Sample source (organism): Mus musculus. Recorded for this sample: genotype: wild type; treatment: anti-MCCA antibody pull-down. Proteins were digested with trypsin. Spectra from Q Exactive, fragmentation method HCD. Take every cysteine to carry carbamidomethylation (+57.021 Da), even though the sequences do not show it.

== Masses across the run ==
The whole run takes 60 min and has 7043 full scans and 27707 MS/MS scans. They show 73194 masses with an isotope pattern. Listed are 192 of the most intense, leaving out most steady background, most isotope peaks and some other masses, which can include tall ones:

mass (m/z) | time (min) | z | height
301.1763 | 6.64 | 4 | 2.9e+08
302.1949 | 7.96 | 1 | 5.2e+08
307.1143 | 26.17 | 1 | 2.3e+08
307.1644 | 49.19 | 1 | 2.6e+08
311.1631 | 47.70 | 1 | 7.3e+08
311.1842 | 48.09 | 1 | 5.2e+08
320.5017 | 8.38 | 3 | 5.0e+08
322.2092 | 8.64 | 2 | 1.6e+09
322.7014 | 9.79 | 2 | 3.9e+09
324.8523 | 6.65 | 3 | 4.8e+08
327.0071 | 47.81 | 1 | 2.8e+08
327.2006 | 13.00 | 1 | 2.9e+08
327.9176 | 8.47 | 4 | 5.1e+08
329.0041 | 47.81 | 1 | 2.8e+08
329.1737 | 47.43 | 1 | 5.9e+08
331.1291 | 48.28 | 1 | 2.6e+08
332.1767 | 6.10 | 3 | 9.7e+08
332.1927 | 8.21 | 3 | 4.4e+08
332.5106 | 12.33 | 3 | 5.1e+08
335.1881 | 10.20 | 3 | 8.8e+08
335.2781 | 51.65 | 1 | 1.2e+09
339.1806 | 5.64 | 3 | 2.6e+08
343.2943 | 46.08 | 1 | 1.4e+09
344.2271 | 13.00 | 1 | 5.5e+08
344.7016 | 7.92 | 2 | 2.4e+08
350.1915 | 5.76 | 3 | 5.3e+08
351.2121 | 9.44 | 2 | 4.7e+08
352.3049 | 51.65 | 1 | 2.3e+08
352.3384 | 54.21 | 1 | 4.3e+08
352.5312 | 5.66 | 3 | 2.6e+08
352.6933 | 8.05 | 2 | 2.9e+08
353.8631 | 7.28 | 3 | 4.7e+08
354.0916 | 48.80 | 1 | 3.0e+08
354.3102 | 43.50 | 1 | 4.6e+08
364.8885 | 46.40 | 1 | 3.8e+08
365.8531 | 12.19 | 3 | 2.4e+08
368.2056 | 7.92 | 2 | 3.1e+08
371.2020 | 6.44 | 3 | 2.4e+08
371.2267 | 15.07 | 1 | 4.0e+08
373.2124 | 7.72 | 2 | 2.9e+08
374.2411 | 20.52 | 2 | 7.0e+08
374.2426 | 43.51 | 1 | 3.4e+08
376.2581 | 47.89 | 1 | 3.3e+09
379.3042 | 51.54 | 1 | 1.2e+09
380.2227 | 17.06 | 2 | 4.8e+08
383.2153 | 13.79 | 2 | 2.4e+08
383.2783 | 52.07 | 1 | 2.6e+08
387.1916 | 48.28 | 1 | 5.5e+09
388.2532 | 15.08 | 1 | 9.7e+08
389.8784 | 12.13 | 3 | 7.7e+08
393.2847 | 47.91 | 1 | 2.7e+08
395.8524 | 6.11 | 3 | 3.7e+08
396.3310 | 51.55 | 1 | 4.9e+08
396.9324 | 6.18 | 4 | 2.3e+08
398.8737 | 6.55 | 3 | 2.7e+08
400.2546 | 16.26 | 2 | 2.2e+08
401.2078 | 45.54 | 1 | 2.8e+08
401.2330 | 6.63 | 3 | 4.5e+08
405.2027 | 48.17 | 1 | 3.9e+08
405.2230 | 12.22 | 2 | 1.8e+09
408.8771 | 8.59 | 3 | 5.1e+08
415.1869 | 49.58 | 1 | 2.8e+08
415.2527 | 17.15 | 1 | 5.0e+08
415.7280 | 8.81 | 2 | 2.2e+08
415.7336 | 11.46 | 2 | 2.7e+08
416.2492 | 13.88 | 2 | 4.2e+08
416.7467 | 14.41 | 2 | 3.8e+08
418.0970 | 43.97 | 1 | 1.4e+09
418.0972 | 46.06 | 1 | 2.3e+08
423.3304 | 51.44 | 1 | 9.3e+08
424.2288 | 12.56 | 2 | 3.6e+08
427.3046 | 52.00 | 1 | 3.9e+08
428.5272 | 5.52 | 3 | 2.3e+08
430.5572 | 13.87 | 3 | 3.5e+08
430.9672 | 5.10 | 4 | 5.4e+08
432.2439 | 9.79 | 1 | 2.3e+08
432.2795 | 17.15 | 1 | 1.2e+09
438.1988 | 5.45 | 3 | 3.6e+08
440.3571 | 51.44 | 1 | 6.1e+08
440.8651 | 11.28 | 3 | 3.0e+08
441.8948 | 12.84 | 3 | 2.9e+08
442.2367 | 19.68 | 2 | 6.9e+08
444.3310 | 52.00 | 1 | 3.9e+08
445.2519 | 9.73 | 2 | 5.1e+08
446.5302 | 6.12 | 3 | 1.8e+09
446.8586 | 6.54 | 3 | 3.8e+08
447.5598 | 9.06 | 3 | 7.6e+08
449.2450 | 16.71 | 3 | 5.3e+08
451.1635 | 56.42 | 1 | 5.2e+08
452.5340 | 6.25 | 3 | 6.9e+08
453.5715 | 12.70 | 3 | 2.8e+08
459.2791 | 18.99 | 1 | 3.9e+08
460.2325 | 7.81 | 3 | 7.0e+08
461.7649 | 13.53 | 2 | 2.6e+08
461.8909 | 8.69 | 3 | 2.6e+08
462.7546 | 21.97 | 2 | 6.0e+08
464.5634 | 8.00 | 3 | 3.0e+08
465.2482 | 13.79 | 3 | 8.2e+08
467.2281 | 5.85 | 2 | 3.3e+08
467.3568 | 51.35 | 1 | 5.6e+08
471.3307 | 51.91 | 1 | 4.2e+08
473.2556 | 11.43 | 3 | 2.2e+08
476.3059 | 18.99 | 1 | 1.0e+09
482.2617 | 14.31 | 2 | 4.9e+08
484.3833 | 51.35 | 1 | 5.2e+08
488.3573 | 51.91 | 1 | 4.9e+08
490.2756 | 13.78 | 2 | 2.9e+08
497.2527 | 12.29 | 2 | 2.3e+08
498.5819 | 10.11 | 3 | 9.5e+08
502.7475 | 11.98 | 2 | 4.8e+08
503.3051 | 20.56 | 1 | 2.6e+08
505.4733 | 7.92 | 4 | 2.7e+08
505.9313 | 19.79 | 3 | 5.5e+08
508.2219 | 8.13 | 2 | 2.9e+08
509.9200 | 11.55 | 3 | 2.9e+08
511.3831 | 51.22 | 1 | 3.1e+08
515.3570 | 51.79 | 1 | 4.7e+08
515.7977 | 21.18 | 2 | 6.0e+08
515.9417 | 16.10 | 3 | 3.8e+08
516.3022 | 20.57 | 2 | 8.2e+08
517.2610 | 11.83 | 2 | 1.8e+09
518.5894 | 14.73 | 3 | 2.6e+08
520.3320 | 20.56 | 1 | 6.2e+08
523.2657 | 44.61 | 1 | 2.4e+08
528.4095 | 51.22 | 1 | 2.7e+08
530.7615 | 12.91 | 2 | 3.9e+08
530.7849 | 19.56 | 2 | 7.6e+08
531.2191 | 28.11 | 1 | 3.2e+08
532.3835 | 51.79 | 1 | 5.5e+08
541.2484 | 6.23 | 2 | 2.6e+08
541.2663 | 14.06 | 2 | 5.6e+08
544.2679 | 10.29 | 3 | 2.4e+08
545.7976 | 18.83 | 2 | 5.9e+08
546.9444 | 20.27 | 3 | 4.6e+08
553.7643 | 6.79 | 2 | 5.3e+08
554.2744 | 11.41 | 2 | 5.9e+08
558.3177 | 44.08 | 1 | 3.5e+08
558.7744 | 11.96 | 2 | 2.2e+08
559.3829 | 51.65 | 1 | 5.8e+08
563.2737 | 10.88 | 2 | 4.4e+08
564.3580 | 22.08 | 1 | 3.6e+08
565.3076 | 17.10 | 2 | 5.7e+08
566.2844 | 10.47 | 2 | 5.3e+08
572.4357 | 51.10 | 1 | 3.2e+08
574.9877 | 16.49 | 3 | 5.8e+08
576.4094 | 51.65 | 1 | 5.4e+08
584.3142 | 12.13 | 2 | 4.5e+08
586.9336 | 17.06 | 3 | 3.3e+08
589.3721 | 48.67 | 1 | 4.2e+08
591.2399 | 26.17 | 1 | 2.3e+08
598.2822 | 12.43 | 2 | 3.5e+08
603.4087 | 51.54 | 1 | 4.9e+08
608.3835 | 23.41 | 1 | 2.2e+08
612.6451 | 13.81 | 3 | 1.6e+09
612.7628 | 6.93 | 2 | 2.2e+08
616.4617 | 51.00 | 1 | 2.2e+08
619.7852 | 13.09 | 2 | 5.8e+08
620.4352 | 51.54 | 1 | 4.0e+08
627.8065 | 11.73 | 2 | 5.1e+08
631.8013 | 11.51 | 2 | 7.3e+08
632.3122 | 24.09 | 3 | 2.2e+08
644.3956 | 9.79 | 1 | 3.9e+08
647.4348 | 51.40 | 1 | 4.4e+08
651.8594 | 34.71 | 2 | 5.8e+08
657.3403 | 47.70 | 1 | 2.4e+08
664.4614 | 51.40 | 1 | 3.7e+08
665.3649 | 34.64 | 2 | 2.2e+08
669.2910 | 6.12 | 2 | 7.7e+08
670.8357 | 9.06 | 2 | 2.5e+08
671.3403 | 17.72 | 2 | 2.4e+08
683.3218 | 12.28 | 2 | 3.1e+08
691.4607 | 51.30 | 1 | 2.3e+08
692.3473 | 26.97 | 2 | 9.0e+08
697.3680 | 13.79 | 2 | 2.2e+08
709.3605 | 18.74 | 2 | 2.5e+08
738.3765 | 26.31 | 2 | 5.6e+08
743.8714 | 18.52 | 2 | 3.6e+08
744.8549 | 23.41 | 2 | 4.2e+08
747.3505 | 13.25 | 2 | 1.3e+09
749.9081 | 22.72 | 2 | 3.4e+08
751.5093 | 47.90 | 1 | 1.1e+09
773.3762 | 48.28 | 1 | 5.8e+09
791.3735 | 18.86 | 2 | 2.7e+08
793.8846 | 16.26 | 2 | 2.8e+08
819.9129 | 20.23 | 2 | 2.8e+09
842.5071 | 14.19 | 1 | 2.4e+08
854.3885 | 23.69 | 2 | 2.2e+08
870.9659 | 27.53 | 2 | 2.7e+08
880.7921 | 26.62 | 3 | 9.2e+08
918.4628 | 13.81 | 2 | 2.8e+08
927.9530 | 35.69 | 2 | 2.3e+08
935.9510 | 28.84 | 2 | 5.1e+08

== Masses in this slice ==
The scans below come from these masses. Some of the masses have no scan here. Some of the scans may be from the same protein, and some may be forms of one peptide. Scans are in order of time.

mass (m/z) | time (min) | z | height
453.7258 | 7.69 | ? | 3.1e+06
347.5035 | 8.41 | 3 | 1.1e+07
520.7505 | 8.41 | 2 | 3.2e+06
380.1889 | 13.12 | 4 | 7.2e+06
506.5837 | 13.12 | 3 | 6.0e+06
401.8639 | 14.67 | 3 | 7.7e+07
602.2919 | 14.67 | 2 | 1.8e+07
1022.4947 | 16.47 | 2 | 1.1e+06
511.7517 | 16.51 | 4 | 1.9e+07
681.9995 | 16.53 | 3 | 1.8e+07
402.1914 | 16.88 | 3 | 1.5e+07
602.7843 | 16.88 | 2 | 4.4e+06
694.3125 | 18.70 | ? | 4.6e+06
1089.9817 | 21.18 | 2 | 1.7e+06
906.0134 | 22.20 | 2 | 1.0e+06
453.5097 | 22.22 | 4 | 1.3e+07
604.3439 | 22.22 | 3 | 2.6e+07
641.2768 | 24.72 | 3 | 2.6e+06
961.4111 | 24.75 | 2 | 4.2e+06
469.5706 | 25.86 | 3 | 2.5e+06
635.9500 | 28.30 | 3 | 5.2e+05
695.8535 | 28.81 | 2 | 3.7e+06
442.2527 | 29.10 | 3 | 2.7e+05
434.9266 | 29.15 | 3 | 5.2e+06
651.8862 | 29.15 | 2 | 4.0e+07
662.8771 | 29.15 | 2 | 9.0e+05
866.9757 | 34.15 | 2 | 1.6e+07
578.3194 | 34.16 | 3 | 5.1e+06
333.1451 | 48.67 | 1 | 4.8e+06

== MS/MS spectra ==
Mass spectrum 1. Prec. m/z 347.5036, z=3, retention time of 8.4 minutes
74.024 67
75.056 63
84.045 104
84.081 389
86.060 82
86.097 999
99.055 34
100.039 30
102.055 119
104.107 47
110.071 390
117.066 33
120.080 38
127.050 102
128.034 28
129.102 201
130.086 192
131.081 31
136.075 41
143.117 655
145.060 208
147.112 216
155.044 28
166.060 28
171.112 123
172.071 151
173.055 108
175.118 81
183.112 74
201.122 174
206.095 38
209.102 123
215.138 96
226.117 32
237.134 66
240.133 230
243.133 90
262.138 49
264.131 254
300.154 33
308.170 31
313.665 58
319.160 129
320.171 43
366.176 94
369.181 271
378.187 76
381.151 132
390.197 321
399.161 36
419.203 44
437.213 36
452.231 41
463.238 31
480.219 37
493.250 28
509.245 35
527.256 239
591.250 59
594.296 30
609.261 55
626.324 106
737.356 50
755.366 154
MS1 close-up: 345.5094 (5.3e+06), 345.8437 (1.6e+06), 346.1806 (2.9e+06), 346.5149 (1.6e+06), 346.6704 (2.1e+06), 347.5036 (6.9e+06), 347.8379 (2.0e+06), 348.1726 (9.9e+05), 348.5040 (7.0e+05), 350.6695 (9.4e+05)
Peptide matches:
* DGIEVHAGDK - 0.99
Identified fragments: E-H2O immonium 84.045; K-NH3 immonium 84.081; L/I immonium 86.097; E immonium 102.055; H immonium 110.071; y(1)-H2O+ 129.102; y(1)-NH3+ 130.086; int(GI-CO) 143.117; a(2)+ 145.060; y(1)+ 147.112; b(2)-H2O+ 155.044; int(GI) 171.112; b(2)+ 173.055; int(HA) 209.102; int(IE-CO) 215.138; int(VH) 237.134; int(IE) 243.133; y(2)+ 262.138; y(5)++ 264.131; int(GIE) 300.154; int(VHA) 308.170; y(6)++ 313.665; y(3)+ 319.160; int(EVH) 366.176; y(7)-H2O++ 369.181; y(7)++ 378.187; int(HAGD) 381.151; y(4)+ 390.197; int(EVHA) 437.213; y(9)++ 463.238; y(5)-H2O+ 509.245; y(5)+ 527.256; y(6)+ 626.324; y(7)-H2O+ 737.356; y(7)+ 755.366

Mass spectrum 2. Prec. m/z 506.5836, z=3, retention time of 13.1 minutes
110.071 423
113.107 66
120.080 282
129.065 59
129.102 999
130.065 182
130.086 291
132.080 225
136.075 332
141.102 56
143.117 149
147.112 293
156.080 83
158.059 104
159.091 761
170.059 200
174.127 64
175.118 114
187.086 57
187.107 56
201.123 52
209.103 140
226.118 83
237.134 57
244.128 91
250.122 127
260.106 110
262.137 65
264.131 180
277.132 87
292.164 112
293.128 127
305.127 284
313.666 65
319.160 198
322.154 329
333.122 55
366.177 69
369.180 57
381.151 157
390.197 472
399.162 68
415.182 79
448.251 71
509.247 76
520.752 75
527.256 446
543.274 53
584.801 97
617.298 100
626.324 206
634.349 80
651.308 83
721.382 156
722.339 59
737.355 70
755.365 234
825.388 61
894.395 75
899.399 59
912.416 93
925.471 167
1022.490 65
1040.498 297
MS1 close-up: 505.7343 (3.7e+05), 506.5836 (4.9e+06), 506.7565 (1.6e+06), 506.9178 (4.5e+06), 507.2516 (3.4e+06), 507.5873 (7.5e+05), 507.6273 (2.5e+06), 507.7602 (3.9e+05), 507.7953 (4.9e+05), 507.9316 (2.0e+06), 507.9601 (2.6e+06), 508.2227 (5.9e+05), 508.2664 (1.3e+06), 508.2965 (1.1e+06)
Compared with scan 1, the neutral mass is about 477.24 Da heavier. The peaks in common include scan 1's y(2)+, y(3)+, y(4)+, y(5)+, y(5)++, y(6)+, y(6)++ and y(7)+.
Peptide matches:
* WYKDGIEVHAGDK - 0.99
Identified fragments: H immonium 110.071; int(AG) 129.065; y(1)-H2O+ 129.102; y(1)-NH3+ 130.086; Y immonium 136.075; y(1)+ 147.112; W immonium 159.091; int(HA) 209.103; int(VH) 237.134; y(2)-H2O+ 244.128; y(2)+ 262.137; y(5)++ 264.131; int(YK) 292.164; y(6)++ 313.666; y(3)+ 319.160; a(2)+ 322.154; int(EVH) 366.177; y(7)-H2O++ 369.180; int(HAGD) 381.151; y(4)+ 390.197; int(DGIE) 415.182; y(5)-H2O+ 509.247; y(10)++ 520.752; y(5)+ 527.256; y(11)++ 584.801; y(6)+ 626.324; y(7)-H2O+ 737.355; y(7)+ 755.365; y(9)+ 925.471; y(10)-H2O+ 1022.490; y(10)+ 1040.498

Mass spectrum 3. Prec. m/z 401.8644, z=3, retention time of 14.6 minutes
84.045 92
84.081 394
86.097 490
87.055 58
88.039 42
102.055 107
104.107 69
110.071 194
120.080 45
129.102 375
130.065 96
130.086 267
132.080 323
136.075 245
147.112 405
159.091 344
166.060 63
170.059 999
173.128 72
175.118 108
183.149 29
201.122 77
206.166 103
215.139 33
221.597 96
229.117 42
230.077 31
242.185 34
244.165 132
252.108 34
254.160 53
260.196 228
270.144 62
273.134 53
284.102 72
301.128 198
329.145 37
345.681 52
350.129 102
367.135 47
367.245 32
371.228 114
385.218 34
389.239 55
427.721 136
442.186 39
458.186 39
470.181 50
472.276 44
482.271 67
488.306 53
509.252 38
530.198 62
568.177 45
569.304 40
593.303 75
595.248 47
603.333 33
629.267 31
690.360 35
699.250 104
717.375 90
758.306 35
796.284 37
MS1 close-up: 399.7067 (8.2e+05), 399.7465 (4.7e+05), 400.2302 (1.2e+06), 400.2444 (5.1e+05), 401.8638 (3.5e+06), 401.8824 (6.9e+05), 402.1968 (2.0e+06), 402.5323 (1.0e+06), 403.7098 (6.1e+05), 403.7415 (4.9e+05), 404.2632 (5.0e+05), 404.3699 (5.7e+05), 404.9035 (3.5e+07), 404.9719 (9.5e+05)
Peptide matches:
* WYHNDVELK - 0.99
Identified fragments: E-H2O immonium 84.045; K-NH3 immonium 84.081; L/I immonium 86.097; N immonium 87.055; D immonium 88.039; E immonium 102.055; H immonium 110.071; y(1)-H2O+ 129.102; y(1)-NH3+ 130.086; Y immonium 136.075; y(1)+ 147.112; W immonium 159.091; int(VE-CO) 201.122; int(VE) 229.117; int(ND) 230.077; y(2)-H2O+ 242.185; int(HN) 252.108; y(2)+ 260.196; b(4)++ 301.128; int(NDV) 329.145; b(5)-NH3++ 350.129; int(HND) 367.135; y(3)-H2O+ 371.228; y(3)+ 389.239; y(7)++ 427.721; int(NDVE) 458.186; y(4)+ 488.306; y(8)++ 509.252; int(YHND) 530.198; y(5)+ 603.333; b(5)-NH3+ 699.250; y(6)+ 717.375
Apparently also in the isolation window: RPIDSYDLPK, charge 3, m/z 401.88; its peaks: y(2)+ 244.165; b(2)+ 254.160; b(3)+ 367.245; y(4)+ 472.276; b(4)+ 482.271; b(5)+ 569.304

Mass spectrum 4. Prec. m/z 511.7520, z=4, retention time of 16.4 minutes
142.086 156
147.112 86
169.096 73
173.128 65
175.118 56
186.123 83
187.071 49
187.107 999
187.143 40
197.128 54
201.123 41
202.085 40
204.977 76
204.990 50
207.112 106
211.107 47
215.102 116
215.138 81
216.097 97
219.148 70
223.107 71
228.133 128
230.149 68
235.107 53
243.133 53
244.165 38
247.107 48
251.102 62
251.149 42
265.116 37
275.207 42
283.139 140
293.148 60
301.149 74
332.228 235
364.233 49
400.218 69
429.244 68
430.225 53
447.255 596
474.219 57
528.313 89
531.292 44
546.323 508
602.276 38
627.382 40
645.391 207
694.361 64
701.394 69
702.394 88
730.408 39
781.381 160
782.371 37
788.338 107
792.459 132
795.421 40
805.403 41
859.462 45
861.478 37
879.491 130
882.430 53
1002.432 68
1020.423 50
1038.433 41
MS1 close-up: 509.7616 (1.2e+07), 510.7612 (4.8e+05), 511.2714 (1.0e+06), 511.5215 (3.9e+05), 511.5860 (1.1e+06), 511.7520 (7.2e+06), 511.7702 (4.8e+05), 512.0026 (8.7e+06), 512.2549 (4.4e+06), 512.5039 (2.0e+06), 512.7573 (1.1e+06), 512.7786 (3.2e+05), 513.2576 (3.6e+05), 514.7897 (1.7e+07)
Peptide matches:
* DVTKEDQGEYSFVVDGKK - 0.99
Identified fragments: y(1)+ 147.112; int(VT-CO) 173.128; int(GK) 186.123; int(GE) 187.071; a(2)+ 187.107; int(VT) 201.123; int(SF-CO) 207.112; b(2)+ 215.102; int(YS-CO) 223.107; int(TK) 230.149; int(SF) 235.107; int(YS) 251.102; y(2)+ 275.207; int(DGK) 301.149; y(3)+ 332.228; int(VDGK) 400.218; y(4)-H2O+ 429.244; y(4)-NH3+ 430.225; y(4)+ 447.255; int(TKED) 474.219; y(5)-H2O+ 528.313; y(5)+ 546.323; y(6)-H2O+ 627.382; y(6)+ 645.391; y(7)+ 792.459; y(8)-H2O+ 861.478; y(8)+ 879.491; b(9)+ 1002.432

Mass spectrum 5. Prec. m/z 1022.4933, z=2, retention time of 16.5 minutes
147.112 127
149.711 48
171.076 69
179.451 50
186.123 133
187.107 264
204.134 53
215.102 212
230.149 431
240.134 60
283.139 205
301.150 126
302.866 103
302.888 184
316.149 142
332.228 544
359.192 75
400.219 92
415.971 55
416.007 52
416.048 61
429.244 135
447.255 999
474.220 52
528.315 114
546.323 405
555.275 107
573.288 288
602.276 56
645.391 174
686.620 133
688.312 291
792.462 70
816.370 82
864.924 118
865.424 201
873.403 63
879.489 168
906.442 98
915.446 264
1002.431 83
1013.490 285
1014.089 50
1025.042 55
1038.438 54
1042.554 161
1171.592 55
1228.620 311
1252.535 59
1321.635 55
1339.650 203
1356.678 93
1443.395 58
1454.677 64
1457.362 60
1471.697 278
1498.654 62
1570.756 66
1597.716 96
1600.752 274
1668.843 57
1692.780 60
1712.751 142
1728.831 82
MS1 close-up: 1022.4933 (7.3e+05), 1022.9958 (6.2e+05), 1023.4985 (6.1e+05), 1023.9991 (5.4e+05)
Same neutral mass as scan 4, in a different charge state and at about the same time. Shared peaks include scan 4's b(9)+, y(1)+, y(3)+, y(4)+, y(5)+, y(6)+, y(7)+ and y(8)+.
Peptide matches:
* DVTKEDQGEYSFVVDGKK - 0.98
Identified fragments: y(1)+ 147.112; int(GK) 186.123; a(2)+ 187.107; b(2)+ 215.102; int(TK) 230.149; int(DGK) 301.150; b(3)+ 316.149; y(3)+ 332.228; int(TKE) 359.192; int(VDGK) 400.219; y(4)-H2O+ 429.244; y(4)+ 447.255; int(TKED) 474.220; y(5)-H2O+ 528.315; y(5)+ 546.323; b(5)-H2O+ 555.275; b(5)+ 573.288; y(6)+ 645.391; b(6)+ 688.312; y(7)+ 792.462; b(7)+ 816.370; y(15)++ 864.924; y(15)++ 13C 865.424; b(8)+ 873.403; y(8)+ 879.489; y(16)-H2O++ 906.442; y(16)++ 915.446; b(9)+ 1002.431; prec-H2O++ 1013.490; y(9)+ 1042.554; y(10)+ 1171.592; y(11)+ 1228.620; b(11)+ 1252.535; y(12)-NH3+ 1339.650; y(12)+ 1356.678; y(13)-NH3+ 1454.677; y(13)+ 1471.697; b(13)+ 1498.654; b(14)+ 1597.716; y(14)+ 1600.752; b(15)+ 1712.751; y(15)+ 1728.831

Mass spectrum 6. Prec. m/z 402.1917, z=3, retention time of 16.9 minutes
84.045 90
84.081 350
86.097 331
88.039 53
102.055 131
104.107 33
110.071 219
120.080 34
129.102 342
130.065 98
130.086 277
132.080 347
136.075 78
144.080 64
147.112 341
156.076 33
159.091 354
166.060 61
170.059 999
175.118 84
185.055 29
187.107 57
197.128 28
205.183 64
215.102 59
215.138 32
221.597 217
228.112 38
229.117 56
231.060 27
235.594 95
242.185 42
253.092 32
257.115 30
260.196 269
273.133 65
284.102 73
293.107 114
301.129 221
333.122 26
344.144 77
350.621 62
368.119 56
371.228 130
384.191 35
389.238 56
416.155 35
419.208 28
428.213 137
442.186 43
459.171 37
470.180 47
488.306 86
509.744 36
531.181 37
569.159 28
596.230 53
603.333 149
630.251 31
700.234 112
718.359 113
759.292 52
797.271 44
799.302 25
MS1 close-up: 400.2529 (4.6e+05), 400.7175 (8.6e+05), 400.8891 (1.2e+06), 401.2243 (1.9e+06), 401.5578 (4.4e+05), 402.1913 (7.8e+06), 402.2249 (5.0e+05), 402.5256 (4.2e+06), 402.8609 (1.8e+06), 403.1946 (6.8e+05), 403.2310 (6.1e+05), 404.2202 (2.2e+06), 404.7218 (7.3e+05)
Compared with scan 3, the neutral mass is about 0.98 Da heavier. The peaks in common include scan 3's y(1)+, y(2)+, y(3)+, y(4)+ and y(5)+. Shifted by that mass, divided by the ion's charge: scan 3's y(6)+ to 718.359, y(7)++ to 428.213, y(8)++ to 509.744.
Peptide matches:
* WYHN[Deamidated]DVELK - 0.99
Identified fragments: E-H2O immonium 84.045; K-NH3 immonium 84.081; L/I immonium 86.097; D immonium 88.039; E immonium 102.055; H immonium 110.071; y(1)-H2O+ 129.102; y(1)-NH3+ 130.086; Y immonium 136.075; y(1)+ 147.112; W immonium 159.091; y(2)-H2O+ 242.185; y(2)+ 260.196; b(4)-NH3++ 293.107; int(DVE) 344.144; b(5)-NH3++ 350.621; int(HN[Deamidated]D) 368.119; y(3)-H2O+ 371.228; y(3)+ 389.238; int(YHN[Deamidated]) 416.155; y(7)-H2O++ 419.208; y(7)++ 428.213; int(N[Deamidated]DVE) 459.171; y(4)+ 488.306; y(8)++ 509.744; int(YHN[Deamidated]D) 531.181; y(5)+ 603.333; b(5)-NH3+ 700.234; y(6)+ 718.359; b(6)-NH3+ 799.302

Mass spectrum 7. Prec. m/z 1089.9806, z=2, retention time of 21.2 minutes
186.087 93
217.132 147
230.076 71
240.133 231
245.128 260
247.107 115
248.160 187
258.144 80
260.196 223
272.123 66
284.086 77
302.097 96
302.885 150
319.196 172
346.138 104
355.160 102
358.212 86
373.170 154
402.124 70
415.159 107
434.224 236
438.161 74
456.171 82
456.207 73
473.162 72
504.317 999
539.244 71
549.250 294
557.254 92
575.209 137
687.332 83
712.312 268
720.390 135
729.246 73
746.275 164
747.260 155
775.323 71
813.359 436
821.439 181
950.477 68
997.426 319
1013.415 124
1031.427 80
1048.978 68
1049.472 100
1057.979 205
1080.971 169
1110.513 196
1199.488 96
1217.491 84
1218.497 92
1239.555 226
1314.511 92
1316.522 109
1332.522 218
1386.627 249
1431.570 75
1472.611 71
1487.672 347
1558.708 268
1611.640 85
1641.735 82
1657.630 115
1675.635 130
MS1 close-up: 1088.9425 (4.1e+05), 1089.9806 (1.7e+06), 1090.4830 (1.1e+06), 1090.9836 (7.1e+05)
Peptide matches:
* EKDTM[Oxidation]ATFECETSEPFIK - 0.99
Identified fragments: int(PF-CO) 217.132; b(2)-H2O+ 240.133; int(PF) 245.128; b(2)+ 258.144; y(2)+ 260.196; b(3)-H2O+ 355.160; int(PFI) 358.212; b(3)+ 373.170; b(4)-H2O+ 456.207; y(4)+ 504.317; b(5)-CH4SO+ 557.254; y(6)+ 720.390; b(7)-H2O+ 775.323; y(7)+ 821.439; y(8)+ 950.477; prec-CH4SO++ 1057.979; prec-H2O++ 1080.971; y(9)+ 1110.513; y(10)+ 1239.555; y(11)+ 1386.627; y(12)+ 1487.672; y(13)+ 1558.708; b(14)-CH4SO+ 1611.640; y(14)-CH4SO+ 1641.735; b(14)-H2O+ 1657.630; b(14)+ 1675.635

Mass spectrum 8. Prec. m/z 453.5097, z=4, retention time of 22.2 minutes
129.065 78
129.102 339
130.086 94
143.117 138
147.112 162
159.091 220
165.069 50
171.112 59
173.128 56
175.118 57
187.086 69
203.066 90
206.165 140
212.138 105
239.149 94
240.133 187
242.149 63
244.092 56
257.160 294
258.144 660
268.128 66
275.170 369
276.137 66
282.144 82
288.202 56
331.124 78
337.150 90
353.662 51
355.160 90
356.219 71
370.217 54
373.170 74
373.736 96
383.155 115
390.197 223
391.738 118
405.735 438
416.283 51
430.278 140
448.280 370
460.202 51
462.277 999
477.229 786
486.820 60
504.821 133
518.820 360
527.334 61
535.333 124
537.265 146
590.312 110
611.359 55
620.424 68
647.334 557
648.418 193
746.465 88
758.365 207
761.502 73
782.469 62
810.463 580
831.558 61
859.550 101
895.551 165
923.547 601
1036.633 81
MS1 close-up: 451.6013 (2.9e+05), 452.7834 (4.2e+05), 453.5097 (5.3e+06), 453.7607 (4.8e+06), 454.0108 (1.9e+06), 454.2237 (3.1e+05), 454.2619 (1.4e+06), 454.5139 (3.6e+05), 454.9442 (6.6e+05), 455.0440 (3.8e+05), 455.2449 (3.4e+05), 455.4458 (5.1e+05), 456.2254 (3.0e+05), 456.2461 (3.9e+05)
Peptide matches:
* M[Oxidation]KPRPIAILQGLSDQK - 0.99
Identified fragments: y(1)-H2O+ 129.102; y(1)-NH3+ 130.086; int(GL-CO) 143.117; y(1)+ 147.112; int(GL) 171.112; int(SD) 203.066; b(2)-CH4SO+ 212.138; int(LQ) 242.149; int(DQ) 244.092; y(2)-H2O+ 257.160; y(2)-NH3+ 258.144; y(2)+ 275.170; b(2)+ 276.137; int(SDQ) 331.124; b(6)++ 370.217; y(3)-NH3+ 373.170; y(3)+ 390.197; b(7)++ 405.735; y(4)-NH3+ 460.202; b(8)++ 462.277; y(4)+ 477.229; b(9)++ 518.820; int(PRPIA) 535.333; y(5)+ 590.312; b(11)++ 611.359; y(6)+ 647.334; int(PRPIAI) 648.418; b(7)-CH4SO+ 746.465; y(7)-NH3+ 758.365; a(7)+ 782.469; b(7)+ 810.463; b(8)-CH4SO+ 859.550; a(8)+ 895.551; b(8)+ 923.547; b(9)+ 1036.633

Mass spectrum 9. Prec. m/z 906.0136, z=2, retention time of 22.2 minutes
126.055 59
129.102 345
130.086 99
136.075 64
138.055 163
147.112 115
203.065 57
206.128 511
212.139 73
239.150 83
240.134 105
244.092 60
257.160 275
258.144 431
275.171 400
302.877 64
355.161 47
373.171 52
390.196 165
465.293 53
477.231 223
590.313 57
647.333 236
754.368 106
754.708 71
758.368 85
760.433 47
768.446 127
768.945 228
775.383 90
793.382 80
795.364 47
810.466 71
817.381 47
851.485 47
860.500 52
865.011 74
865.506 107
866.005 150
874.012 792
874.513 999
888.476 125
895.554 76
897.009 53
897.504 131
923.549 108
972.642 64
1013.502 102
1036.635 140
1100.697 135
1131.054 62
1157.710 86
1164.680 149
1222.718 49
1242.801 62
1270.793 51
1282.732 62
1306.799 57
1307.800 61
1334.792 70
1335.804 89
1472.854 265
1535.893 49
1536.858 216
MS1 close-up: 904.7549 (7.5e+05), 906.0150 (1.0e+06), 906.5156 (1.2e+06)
The same neutral mass as scan 8, at another charge and at about the same time. The peaks in common include scan 8's b(8)+, b(9)+, y(1)+, y(2)+, y(3)+, y(4)+, y(5)+ and y(6)+.
Peptide matches:
* M[Oxidation]KPRPIAILQGLSDQK - 0.99
Identified fragments: y(1)-H2O+ 129.102; y(1)-NH3+ 130.086; y(1)+ 147.112; b(2)-CH4SO+ 212.139; y(2)-H2O+ 257.160; y(2)-NH3+ 258.144; y(2)+ 275.171; y(3)-NH3+ 373.171; y(3)+ 390.196; b(4)-CH4SO+ 465.293; y(4)+ 477.231; y(5)+ 590.313; y(6)+ 647.333; y(7)-NH3+ 758.368; y(14)++ 768.446; y(14)++ 13C 768.945; y(7)+ 775.383; b(7)+ 810.466; prec-CH4SO++ 874.012; prec-CH4SO++ 13C 874.513; y(8)+ 888.476; a(8)+ 895.554; prec-H2O++ 897.009; prec-NH3++ 897.504; b(8)+ 923.549; b(9)+ 1036.635; b(10)-CH4SO+ 1100.697; b(11)-CH4SO+ 1157.710; b(10)+ 1164.680; b(12)-CH4SO+ 1270.793; y(12)+ 1282.732; a(12)+ 1306.799; a(12)+ 13C 1307.800; b(12)+ 1334.792; b(12)+ 13C 1335.804; b(14)-CH4SO+ 1472.854; y(14)+ 1535.893; b(14)+ 1536.858

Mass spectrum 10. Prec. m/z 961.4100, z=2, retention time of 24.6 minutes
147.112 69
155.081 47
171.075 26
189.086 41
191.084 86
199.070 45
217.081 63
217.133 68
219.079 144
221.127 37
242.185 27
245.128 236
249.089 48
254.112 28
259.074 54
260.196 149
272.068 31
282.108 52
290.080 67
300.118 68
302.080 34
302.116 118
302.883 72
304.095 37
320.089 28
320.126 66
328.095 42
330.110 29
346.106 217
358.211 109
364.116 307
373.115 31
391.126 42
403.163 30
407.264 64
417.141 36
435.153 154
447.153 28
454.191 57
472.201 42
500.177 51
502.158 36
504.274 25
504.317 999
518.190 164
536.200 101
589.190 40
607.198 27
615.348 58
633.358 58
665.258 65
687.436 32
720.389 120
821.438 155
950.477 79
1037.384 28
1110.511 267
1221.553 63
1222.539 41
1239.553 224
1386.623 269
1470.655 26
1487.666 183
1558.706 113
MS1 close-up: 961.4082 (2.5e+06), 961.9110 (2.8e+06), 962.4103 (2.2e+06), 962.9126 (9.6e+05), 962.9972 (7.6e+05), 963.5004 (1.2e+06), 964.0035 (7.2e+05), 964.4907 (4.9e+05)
Relative to scan 7, the neutral mass is about 257.14 Da lighter. The peaks in common include that scan's y(6)+, y(7)+, y(8)+, y(9)+, y(10)+, y(11)+, y(12)+ and y(13)+.
Peptide matches:
* DTM[Oxidation]ATFECETSEPFIK - 0.99
Identified fragments: y(1)+ 147.112; a(2)+ 189.086; int(M[Oxidation]A-CO) 191.084; b(2)-H2O+ 199.070; b(2)+ 217.081; int(PF-CO) 217.133; int(M[Oxidation]A) 219.079; y(2)-H2O+ 242.185; int(PF) 245.128; int(TM[Oxidation]) 249.089; y(2)+ 260.196; int(EC-H2O) 272.068; int(EC) 290.080; b(3)-CH4SO+ 300.118; int(TM[Oxidation]A-H2O) 302.116; int(TM[Oxidation]A) 320.126; b(3)-H2O+ 346.106; int(PFI) 358.211; b(3)+ 364.116; int(CET-H2O) 373.115; int(CET) 391.126; y(3)+ 407.264; b(4)-H2O+ 417.141; b(4)+ 435.153; b(5)-CH4SO+ 472.201; y(4)+ 504.317; b(5)-H2O+ 518.190; b(5)+ 536.200; y(5)-H2O+ 615.348; y(5)+ 633.358; b(6)-H2O+ 665.258; y(6)+ 720.389; y(7)+ 821.438; y(8)+ 950.477; b(9)-CH4SO+ 1037.384; y(9)+ 1110.511; y(10)-H2O+ 1221.553; y(10)+ 1239.553; y(11)+ 1386.623; y(12)+ 1487.666; y(13)+ 1558.706

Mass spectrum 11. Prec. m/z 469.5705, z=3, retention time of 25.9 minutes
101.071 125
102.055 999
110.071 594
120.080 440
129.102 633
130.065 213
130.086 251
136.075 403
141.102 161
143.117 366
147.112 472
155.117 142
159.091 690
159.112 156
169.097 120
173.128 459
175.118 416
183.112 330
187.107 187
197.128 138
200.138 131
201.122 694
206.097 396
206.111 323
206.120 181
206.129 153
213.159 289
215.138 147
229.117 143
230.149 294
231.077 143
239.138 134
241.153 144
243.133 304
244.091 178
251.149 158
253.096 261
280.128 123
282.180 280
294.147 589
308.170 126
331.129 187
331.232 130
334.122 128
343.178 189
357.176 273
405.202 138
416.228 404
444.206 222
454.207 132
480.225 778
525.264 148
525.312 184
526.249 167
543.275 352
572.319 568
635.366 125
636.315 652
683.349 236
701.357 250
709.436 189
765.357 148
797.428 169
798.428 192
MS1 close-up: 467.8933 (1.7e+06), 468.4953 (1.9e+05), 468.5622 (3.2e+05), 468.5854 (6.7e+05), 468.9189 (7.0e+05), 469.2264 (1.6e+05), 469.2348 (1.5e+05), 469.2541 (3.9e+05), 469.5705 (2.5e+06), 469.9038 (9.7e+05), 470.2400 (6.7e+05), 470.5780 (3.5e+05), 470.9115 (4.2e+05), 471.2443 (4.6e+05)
Peptide matches:
* VSLENVEGVWM[Oxidation]K - 0.99
Identified fragments: E immonium 102.055; y(1)-H2O+ 129.102; y(1)-NH3+ 130.086; y(1)+ 147.112; W immonium 159.091; a(2)+ 159.112; b(2)-H2O+ 169.097; b(2)+ 187.107; y(2)-CH4SO+ 230.149; b(3)-H2O+ 282.180; y(2)+ 294.147; int(GVW) 343.178; int(LEN) 357.176; y(3)-CH4SO+ 416.228; int(SLEN) 444.206; y(3)+ 480.225; b(5)-H2O+ 525.264; b(5)-NH3+ 526.249; b(5)+ 543.275; y(5)-CH4SO+ 572.319; y(5)+ 636.315; y(6)-CH4SO+ 701.357; y(6)+ 765.357

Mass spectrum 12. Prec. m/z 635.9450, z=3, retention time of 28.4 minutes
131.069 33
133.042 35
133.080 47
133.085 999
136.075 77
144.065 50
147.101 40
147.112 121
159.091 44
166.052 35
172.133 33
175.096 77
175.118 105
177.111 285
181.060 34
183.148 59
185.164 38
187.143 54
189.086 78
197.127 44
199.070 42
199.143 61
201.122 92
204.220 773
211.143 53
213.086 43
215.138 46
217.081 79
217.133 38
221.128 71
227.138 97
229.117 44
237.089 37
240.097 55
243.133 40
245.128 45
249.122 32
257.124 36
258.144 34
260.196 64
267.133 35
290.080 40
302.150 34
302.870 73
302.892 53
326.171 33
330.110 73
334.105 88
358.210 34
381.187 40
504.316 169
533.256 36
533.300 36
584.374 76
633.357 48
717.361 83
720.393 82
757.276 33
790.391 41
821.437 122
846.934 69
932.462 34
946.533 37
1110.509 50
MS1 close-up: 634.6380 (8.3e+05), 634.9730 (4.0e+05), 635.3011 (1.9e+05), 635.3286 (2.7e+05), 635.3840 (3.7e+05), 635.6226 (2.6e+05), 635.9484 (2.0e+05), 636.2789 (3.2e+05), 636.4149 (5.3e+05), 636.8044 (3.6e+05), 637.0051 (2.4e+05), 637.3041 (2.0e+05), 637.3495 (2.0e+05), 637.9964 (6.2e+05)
Against scan 10, the neutral mass is about 15.99 Da lighter. Shared peaks include that scan's b(2)+, y(1)+, y(2)+, y(4)+, y(5)+, y(6)+, y(7)+ and y(9)+.
Peptide matches:
* DTMATFECETSEPFIK - 0.99
Identified fragments: C(cam) immonium 133.042; y(1)+ 147.112; a(2)+ 189.086; b(2)-H2O+ 199.070; b(2)+ 217.081; y(2)+ 260.196; b(3)-H2O+ 330.110; y(4)+ 504.316; y(5)+ 633.357; y(6)+ 720.393; y(7)+ 821.437; y(8)-H2O+ 932.462; y(9)+ 1110.509

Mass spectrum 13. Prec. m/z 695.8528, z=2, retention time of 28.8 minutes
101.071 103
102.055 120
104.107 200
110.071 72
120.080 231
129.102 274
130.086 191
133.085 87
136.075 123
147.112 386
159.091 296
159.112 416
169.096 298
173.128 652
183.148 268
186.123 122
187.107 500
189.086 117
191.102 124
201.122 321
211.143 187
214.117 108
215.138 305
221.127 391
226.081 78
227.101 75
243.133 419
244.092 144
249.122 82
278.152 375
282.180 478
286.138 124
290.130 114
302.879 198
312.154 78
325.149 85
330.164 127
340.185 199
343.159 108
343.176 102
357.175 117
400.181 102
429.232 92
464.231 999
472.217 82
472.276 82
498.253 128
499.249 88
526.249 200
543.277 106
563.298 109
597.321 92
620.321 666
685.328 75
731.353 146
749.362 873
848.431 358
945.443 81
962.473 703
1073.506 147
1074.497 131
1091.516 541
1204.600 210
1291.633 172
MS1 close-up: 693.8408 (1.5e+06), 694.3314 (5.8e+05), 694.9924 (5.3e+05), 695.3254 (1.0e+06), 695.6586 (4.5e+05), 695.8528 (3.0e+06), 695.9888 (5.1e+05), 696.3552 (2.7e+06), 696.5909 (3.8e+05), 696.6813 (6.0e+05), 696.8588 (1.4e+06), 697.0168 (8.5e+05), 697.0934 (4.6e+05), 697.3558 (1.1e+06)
Relative to scan 11, this peptide measures about 16.00 Da lighter. The peaks in common include scan 11's b(2)+, b(5)+ and y(1)+. Moved by the same mass: scan 11's y(2)+ to 278.152, y(3)+ to 464.231, y(5)+ to 620.321, y(6)+ to 749.362.
Peptide matches:
* VSLENVEGVWMK - 0.99
Identified fragments: E immonium 102.055; y(1)-H2O+ 129.102; y(1)-NH3+ 130.086; y(1)+ 147.112; W immonium 159.091; a(2)+ 159.112; b(2)-H2O+ 169.096; int(SL-CO) 173.128; int(NV-CO) 186.123; b(2)+ 187.107; int(SL) 201.122; int(NV) 214.117; int(LE-CO) 215.138; int(EN-H2O) 226.081; int(LE) 243.133; int(EN) 244.092; y(2)+ 278.152; b(3)-H2O+ 282.180; int(VEG) 286.138; int(SLE-H2O) 312.154; int(ENV-H2O) 325.149; int(SLE) 330.164; int(ENV) 343.159; int(GVW) 343.176; int(LEN) 357.175; int(NVEG) 400.181; b(4)+ 429.232; y(3)+ 464.231; int(EGVW) 472.217; b(5)-NH3+ 526.249; b(5)+ 543.277; y(4)+ 563.298; y(5)+ 620.321; y(6)-H2O+ 731.353; y(6)+ 749.362; y(7)+ 848.431; y(8)-NH3+ 945.443; y(8)+ 962.473; y(9)-H2O+ 1073.506; y(9)-NH3+ 1074.497; y(9)+ 1091.516; y(10)+ 1204.600; y(11)+ 1291.633

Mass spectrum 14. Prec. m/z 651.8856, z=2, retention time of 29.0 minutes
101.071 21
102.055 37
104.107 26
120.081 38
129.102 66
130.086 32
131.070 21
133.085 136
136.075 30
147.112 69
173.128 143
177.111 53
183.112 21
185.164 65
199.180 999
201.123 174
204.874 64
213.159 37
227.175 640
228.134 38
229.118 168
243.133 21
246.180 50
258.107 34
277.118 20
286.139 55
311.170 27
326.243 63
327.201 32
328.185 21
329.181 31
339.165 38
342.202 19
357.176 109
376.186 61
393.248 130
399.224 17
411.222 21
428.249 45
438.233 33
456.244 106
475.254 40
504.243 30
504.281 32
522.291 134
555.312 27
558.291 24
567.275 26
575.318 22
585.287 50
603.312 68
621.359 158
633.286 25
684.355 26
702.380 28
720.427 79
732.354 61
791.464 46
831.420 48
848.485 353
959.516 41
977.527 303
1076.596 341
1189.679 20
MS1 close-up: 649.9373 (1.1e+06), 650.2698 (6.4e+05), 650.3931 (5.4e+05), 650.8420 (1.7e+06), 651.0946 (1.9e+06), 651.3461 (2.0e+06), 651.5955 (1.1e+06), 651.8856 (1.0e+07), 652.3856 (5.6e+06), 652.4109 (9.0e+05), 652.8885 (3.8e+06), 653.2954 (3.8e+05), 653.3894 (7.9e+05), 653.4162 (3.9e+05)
Peptide matches:
* LIVEGAVVEFVK - 0.99
Identified fragments: E immonium 102.055; F immonium 120.081; y(1)-H2O+ 129.102; y(1)-NH3+ 130.086; y(1)+ 147.112; int(IV-CO) 185.164; a(2)+ 199.180; int(VE-CO) 201.123; int(IV) 213.159; b(2)+ 227.175; int(GAV) 228.134; int(VE) 229.118; y(2)+ 246.180; int(EGA) 258.107; int(EF) 277.118; int(VEG) 286.139; b(3)+ 326.243; int(GAVV) 327.201; int(VVE) 328.185; int(IVE) 342.202; int(VEGA) 357.176; int(VEF) 376.186; y(3)+ 393.248; int(IVEG) 399.224; int(VVEF) 475.254; y(4)-H2O+ 504.281; y(4)+ 522.291; y(5)+ 621.359; y(6)+ 720.427; y(7)+ 791.464; y(8)+ 848.485; y(9)-H2O+ 959.516; y(9)+ 977.527; y(10)+ 1076.596; y(11)+ 1189.679

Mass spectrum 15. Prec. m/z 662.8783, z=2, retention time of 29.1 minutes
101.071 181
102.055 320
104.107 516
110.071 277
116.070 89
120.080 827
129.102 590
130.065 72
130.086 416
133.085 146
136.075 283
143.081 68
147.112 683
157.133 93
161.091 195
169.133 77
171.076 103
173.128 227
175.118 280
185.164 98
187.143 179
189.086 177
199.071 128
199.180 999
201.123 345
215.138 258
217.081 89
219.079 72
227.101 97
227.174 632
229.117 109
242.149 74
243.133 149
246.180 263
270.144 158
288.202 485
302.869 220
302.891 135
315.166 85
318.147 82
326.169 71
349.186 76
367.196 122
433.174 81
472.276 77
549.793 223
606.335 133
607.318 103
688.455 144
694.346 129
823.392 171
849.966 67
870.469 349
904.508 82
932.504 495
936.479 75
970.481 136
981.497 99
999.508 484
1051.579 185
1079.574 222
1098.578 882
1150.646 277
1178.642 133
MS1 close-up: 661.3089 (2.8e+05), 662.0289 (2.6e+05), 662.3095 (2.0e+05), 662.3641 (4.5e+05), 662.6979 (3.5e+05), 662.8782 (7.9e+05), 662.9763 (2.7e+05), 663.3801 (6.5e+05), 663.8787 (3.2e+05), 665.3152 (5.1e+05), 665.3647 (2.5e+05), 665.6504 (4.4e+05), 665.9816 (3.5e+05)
Against scan 14, this peptide measures about 21.99 Da heavier. Recurring here: scan 14's b(2)+, y(1)+ and y(2)+. Shifted by that mass: scan 14's y(8)+ to 870.469, y(9)+ to 999.508, y(10)+ to 1098.578.
Peptide matches:
* LIVEGAVVEFVK with a sodium ion in place of a proton (+21.982 Da) (unlocalised) - 0.90
Identified fragments: E immonium 102.055; F immonium 120.080; y(1)-H2O+ 129.102; y(1)-NH3+ 130.086; y(1)+ 147.112; a(2)+ 199.180; int(VE-CO) 201.123; b(2)+ 227.174; int(VE) 229.117; y(2)+ 246.180; y(10)++ 549.793; y(11)++ 606.335; y(8)+ 870.469; a(9)+ 904.508; b(9)+ 932.504; y(9)-H2O+ 981.497; y(9)+ 999.508; a(10)+ 1051.579; b(10)+ 1079.574; y(10)+ 1098.578; a(11)+ 1150.646; b(11)+ 1178.642

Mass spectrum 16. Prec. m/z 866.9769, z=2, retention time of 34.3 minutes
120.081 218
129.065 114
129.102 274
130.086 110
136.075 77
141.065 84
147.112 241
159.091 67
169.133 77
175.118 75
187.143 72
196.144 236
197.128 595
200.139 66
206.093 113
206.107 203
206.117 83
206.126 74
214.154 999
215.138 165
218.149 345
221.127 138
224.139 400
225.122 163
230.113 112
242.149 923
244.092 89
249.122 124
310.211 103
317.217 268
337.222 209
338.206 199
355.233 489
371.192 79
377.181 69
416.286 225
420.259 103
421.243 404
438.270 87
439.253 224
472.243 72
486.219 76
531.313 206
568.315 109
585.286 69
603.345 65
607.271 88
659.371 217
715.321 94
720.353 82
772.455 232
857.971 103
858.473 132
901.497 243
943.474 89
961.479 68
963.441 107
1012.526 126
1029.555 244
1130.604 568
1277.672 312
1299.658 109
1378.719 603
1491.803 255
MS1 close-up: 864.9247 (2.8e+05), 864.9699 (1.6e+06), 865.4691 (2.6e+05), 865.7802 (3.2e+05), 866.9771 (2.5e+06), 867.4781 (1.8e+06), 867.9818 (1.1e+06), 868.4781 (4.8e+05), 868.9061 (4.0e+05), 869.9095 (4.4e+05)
Peptide matches:
* QLITFTQELQDVVAK - 0.99
Identified fragments: F immonium 120.081; y(1)-H2O+ 129.102; y(1)-NH3+ 130.086; y(1)+ 147.112; int(IT-CO) 187.143; int(IT-H2O) 197.128; y(2)-H2O+ 200.139; a(2)+ 214.154; int(IT) 215.138; y(2)+ 218.149; int(TF-CO) 221.127; b(2)-H2O+ 224.139; b(2)-NH3+ 225.122; int(TQ) 230.113; b(2)+ 242.149; int(QD) 244.092; int(TF) 249.122; y(3)+ 317.217; b(3)-H2O+ 337.222; b(3)-NH3+ 338.206; b(3)+ 355.233; int(QEL) 371.192; int(FTQ) 377.181; y(4)+ 416.286; b(4)-H2O+ 438.270; b(4)-NH3+ 439.253; int(ELQD) 486.219; y(5)+ 531.313; b(5)+ 603.345; y(6)+ 659.371; y(7)+ 772.455; prec-H2O++ 857.971; prec-H2O++ 13C 858.473; y(8)+ 901.497; y(9)-NH3+ 1012.526; y(9)+ 1029.555; y(10)+ 1130.604; y(11)+ 1277.672; b(11)-H2O+ 1299.658; y(12)+ 1378.719; y(13)+ 1491.803

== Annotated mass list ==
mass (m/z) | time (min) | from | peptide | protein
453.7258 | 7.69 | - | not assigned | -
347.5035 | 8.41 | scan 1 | DGIEVHAGDK | Ttn
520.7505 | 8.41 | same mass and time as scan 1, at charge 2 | DGIEVHAGDK | Ttn
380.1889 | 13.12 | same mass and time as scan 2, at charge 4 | WYKDGIEVHAGDK | Ttn
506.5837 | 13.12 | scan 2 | WYKDGIEVHAGDK | Ttn
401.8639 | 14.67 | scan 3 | WYHNDVELK | Ttn
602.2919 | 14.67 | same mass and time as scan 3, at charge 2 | WYHNDVELK | Ttn
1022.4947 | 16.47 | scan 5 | DVTKEDQGEYSFVVDGKK | Ttn
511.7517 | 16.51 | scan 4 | DVTKEDQGEYSFVVDGKK | Ttn
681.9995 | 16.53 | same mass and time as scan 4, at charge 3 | DVTKEDQGEYSFVVDGKK | Ttn
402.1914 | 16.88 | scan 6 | WYHN[Deamidated]DVELK | Ttn
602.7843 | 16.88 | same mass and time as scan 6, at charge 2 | WYHN[Deamidated]DVELK | Ttn
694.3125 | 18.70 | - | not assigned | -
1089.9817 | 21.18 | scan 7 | EKDTM[Oxidation]ATFECETSEPFIK | Ttn
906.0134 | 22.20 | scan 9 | M[Oxidation]KPRPIAILQGLSDQK | Ttn
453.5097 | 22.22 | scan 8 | M[Oxidation]KPRPIAILQGLSDQK | Ttn
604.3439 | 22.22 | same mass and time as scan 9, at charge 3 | M[Oxidation]KPRPIAILQGLSDQK | Ttn
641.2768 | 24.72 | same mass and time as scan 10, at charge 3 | DTM[Oxidation]ATFECETSEPFIK | Ttn
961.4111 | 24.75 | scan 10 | DTM[Oxidation]ATFECETSEPFIK | Ttn
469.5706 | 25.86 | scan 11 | VSLENVEGVWM[Oxidation]K | Ttn
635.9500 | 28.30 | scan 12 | DTMATFECETSEPFIK | Ttn
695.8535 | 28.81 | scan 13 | VSLENVEGVWMK | Ttn
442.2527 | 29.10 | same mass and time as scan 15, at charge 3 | LIVEGAVVEFVK, carrying a sodium ion in place of a proton (+21.982 Da) at an undetermined site | Ttn
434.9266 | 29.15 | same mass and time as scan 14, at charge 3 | LIVEGAVVEFVK | Ttn
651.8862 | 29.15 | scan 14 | LIVEGAVVEFVK | Ttn
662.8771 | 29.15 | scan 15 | LIVEGAVVEFVK, carrying a sodium ion in place of a proton (+21.982 Da) at an undetermined site | Ttn
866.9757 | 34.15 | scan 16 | QLITFTQELQDVVAK | Ttn
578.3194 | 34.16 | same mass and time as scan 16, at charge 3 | QLITFTQELQDVVAK | Ttn
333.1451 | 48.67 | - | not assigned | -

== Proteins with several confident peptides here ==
- Scans 1, 2, 3, 4, 5, 6, 7, 8, 9, 10, 11, 12, 13, 14, 15 and 16: 10 peptides of Titin (Ttn, A2ASS6). These scans cover residues 2178-2210, 2213-2225, 2266-2277, 2305-2313, 2333-2350, 2357-2372 and 2385-2396 of its 35213 residues.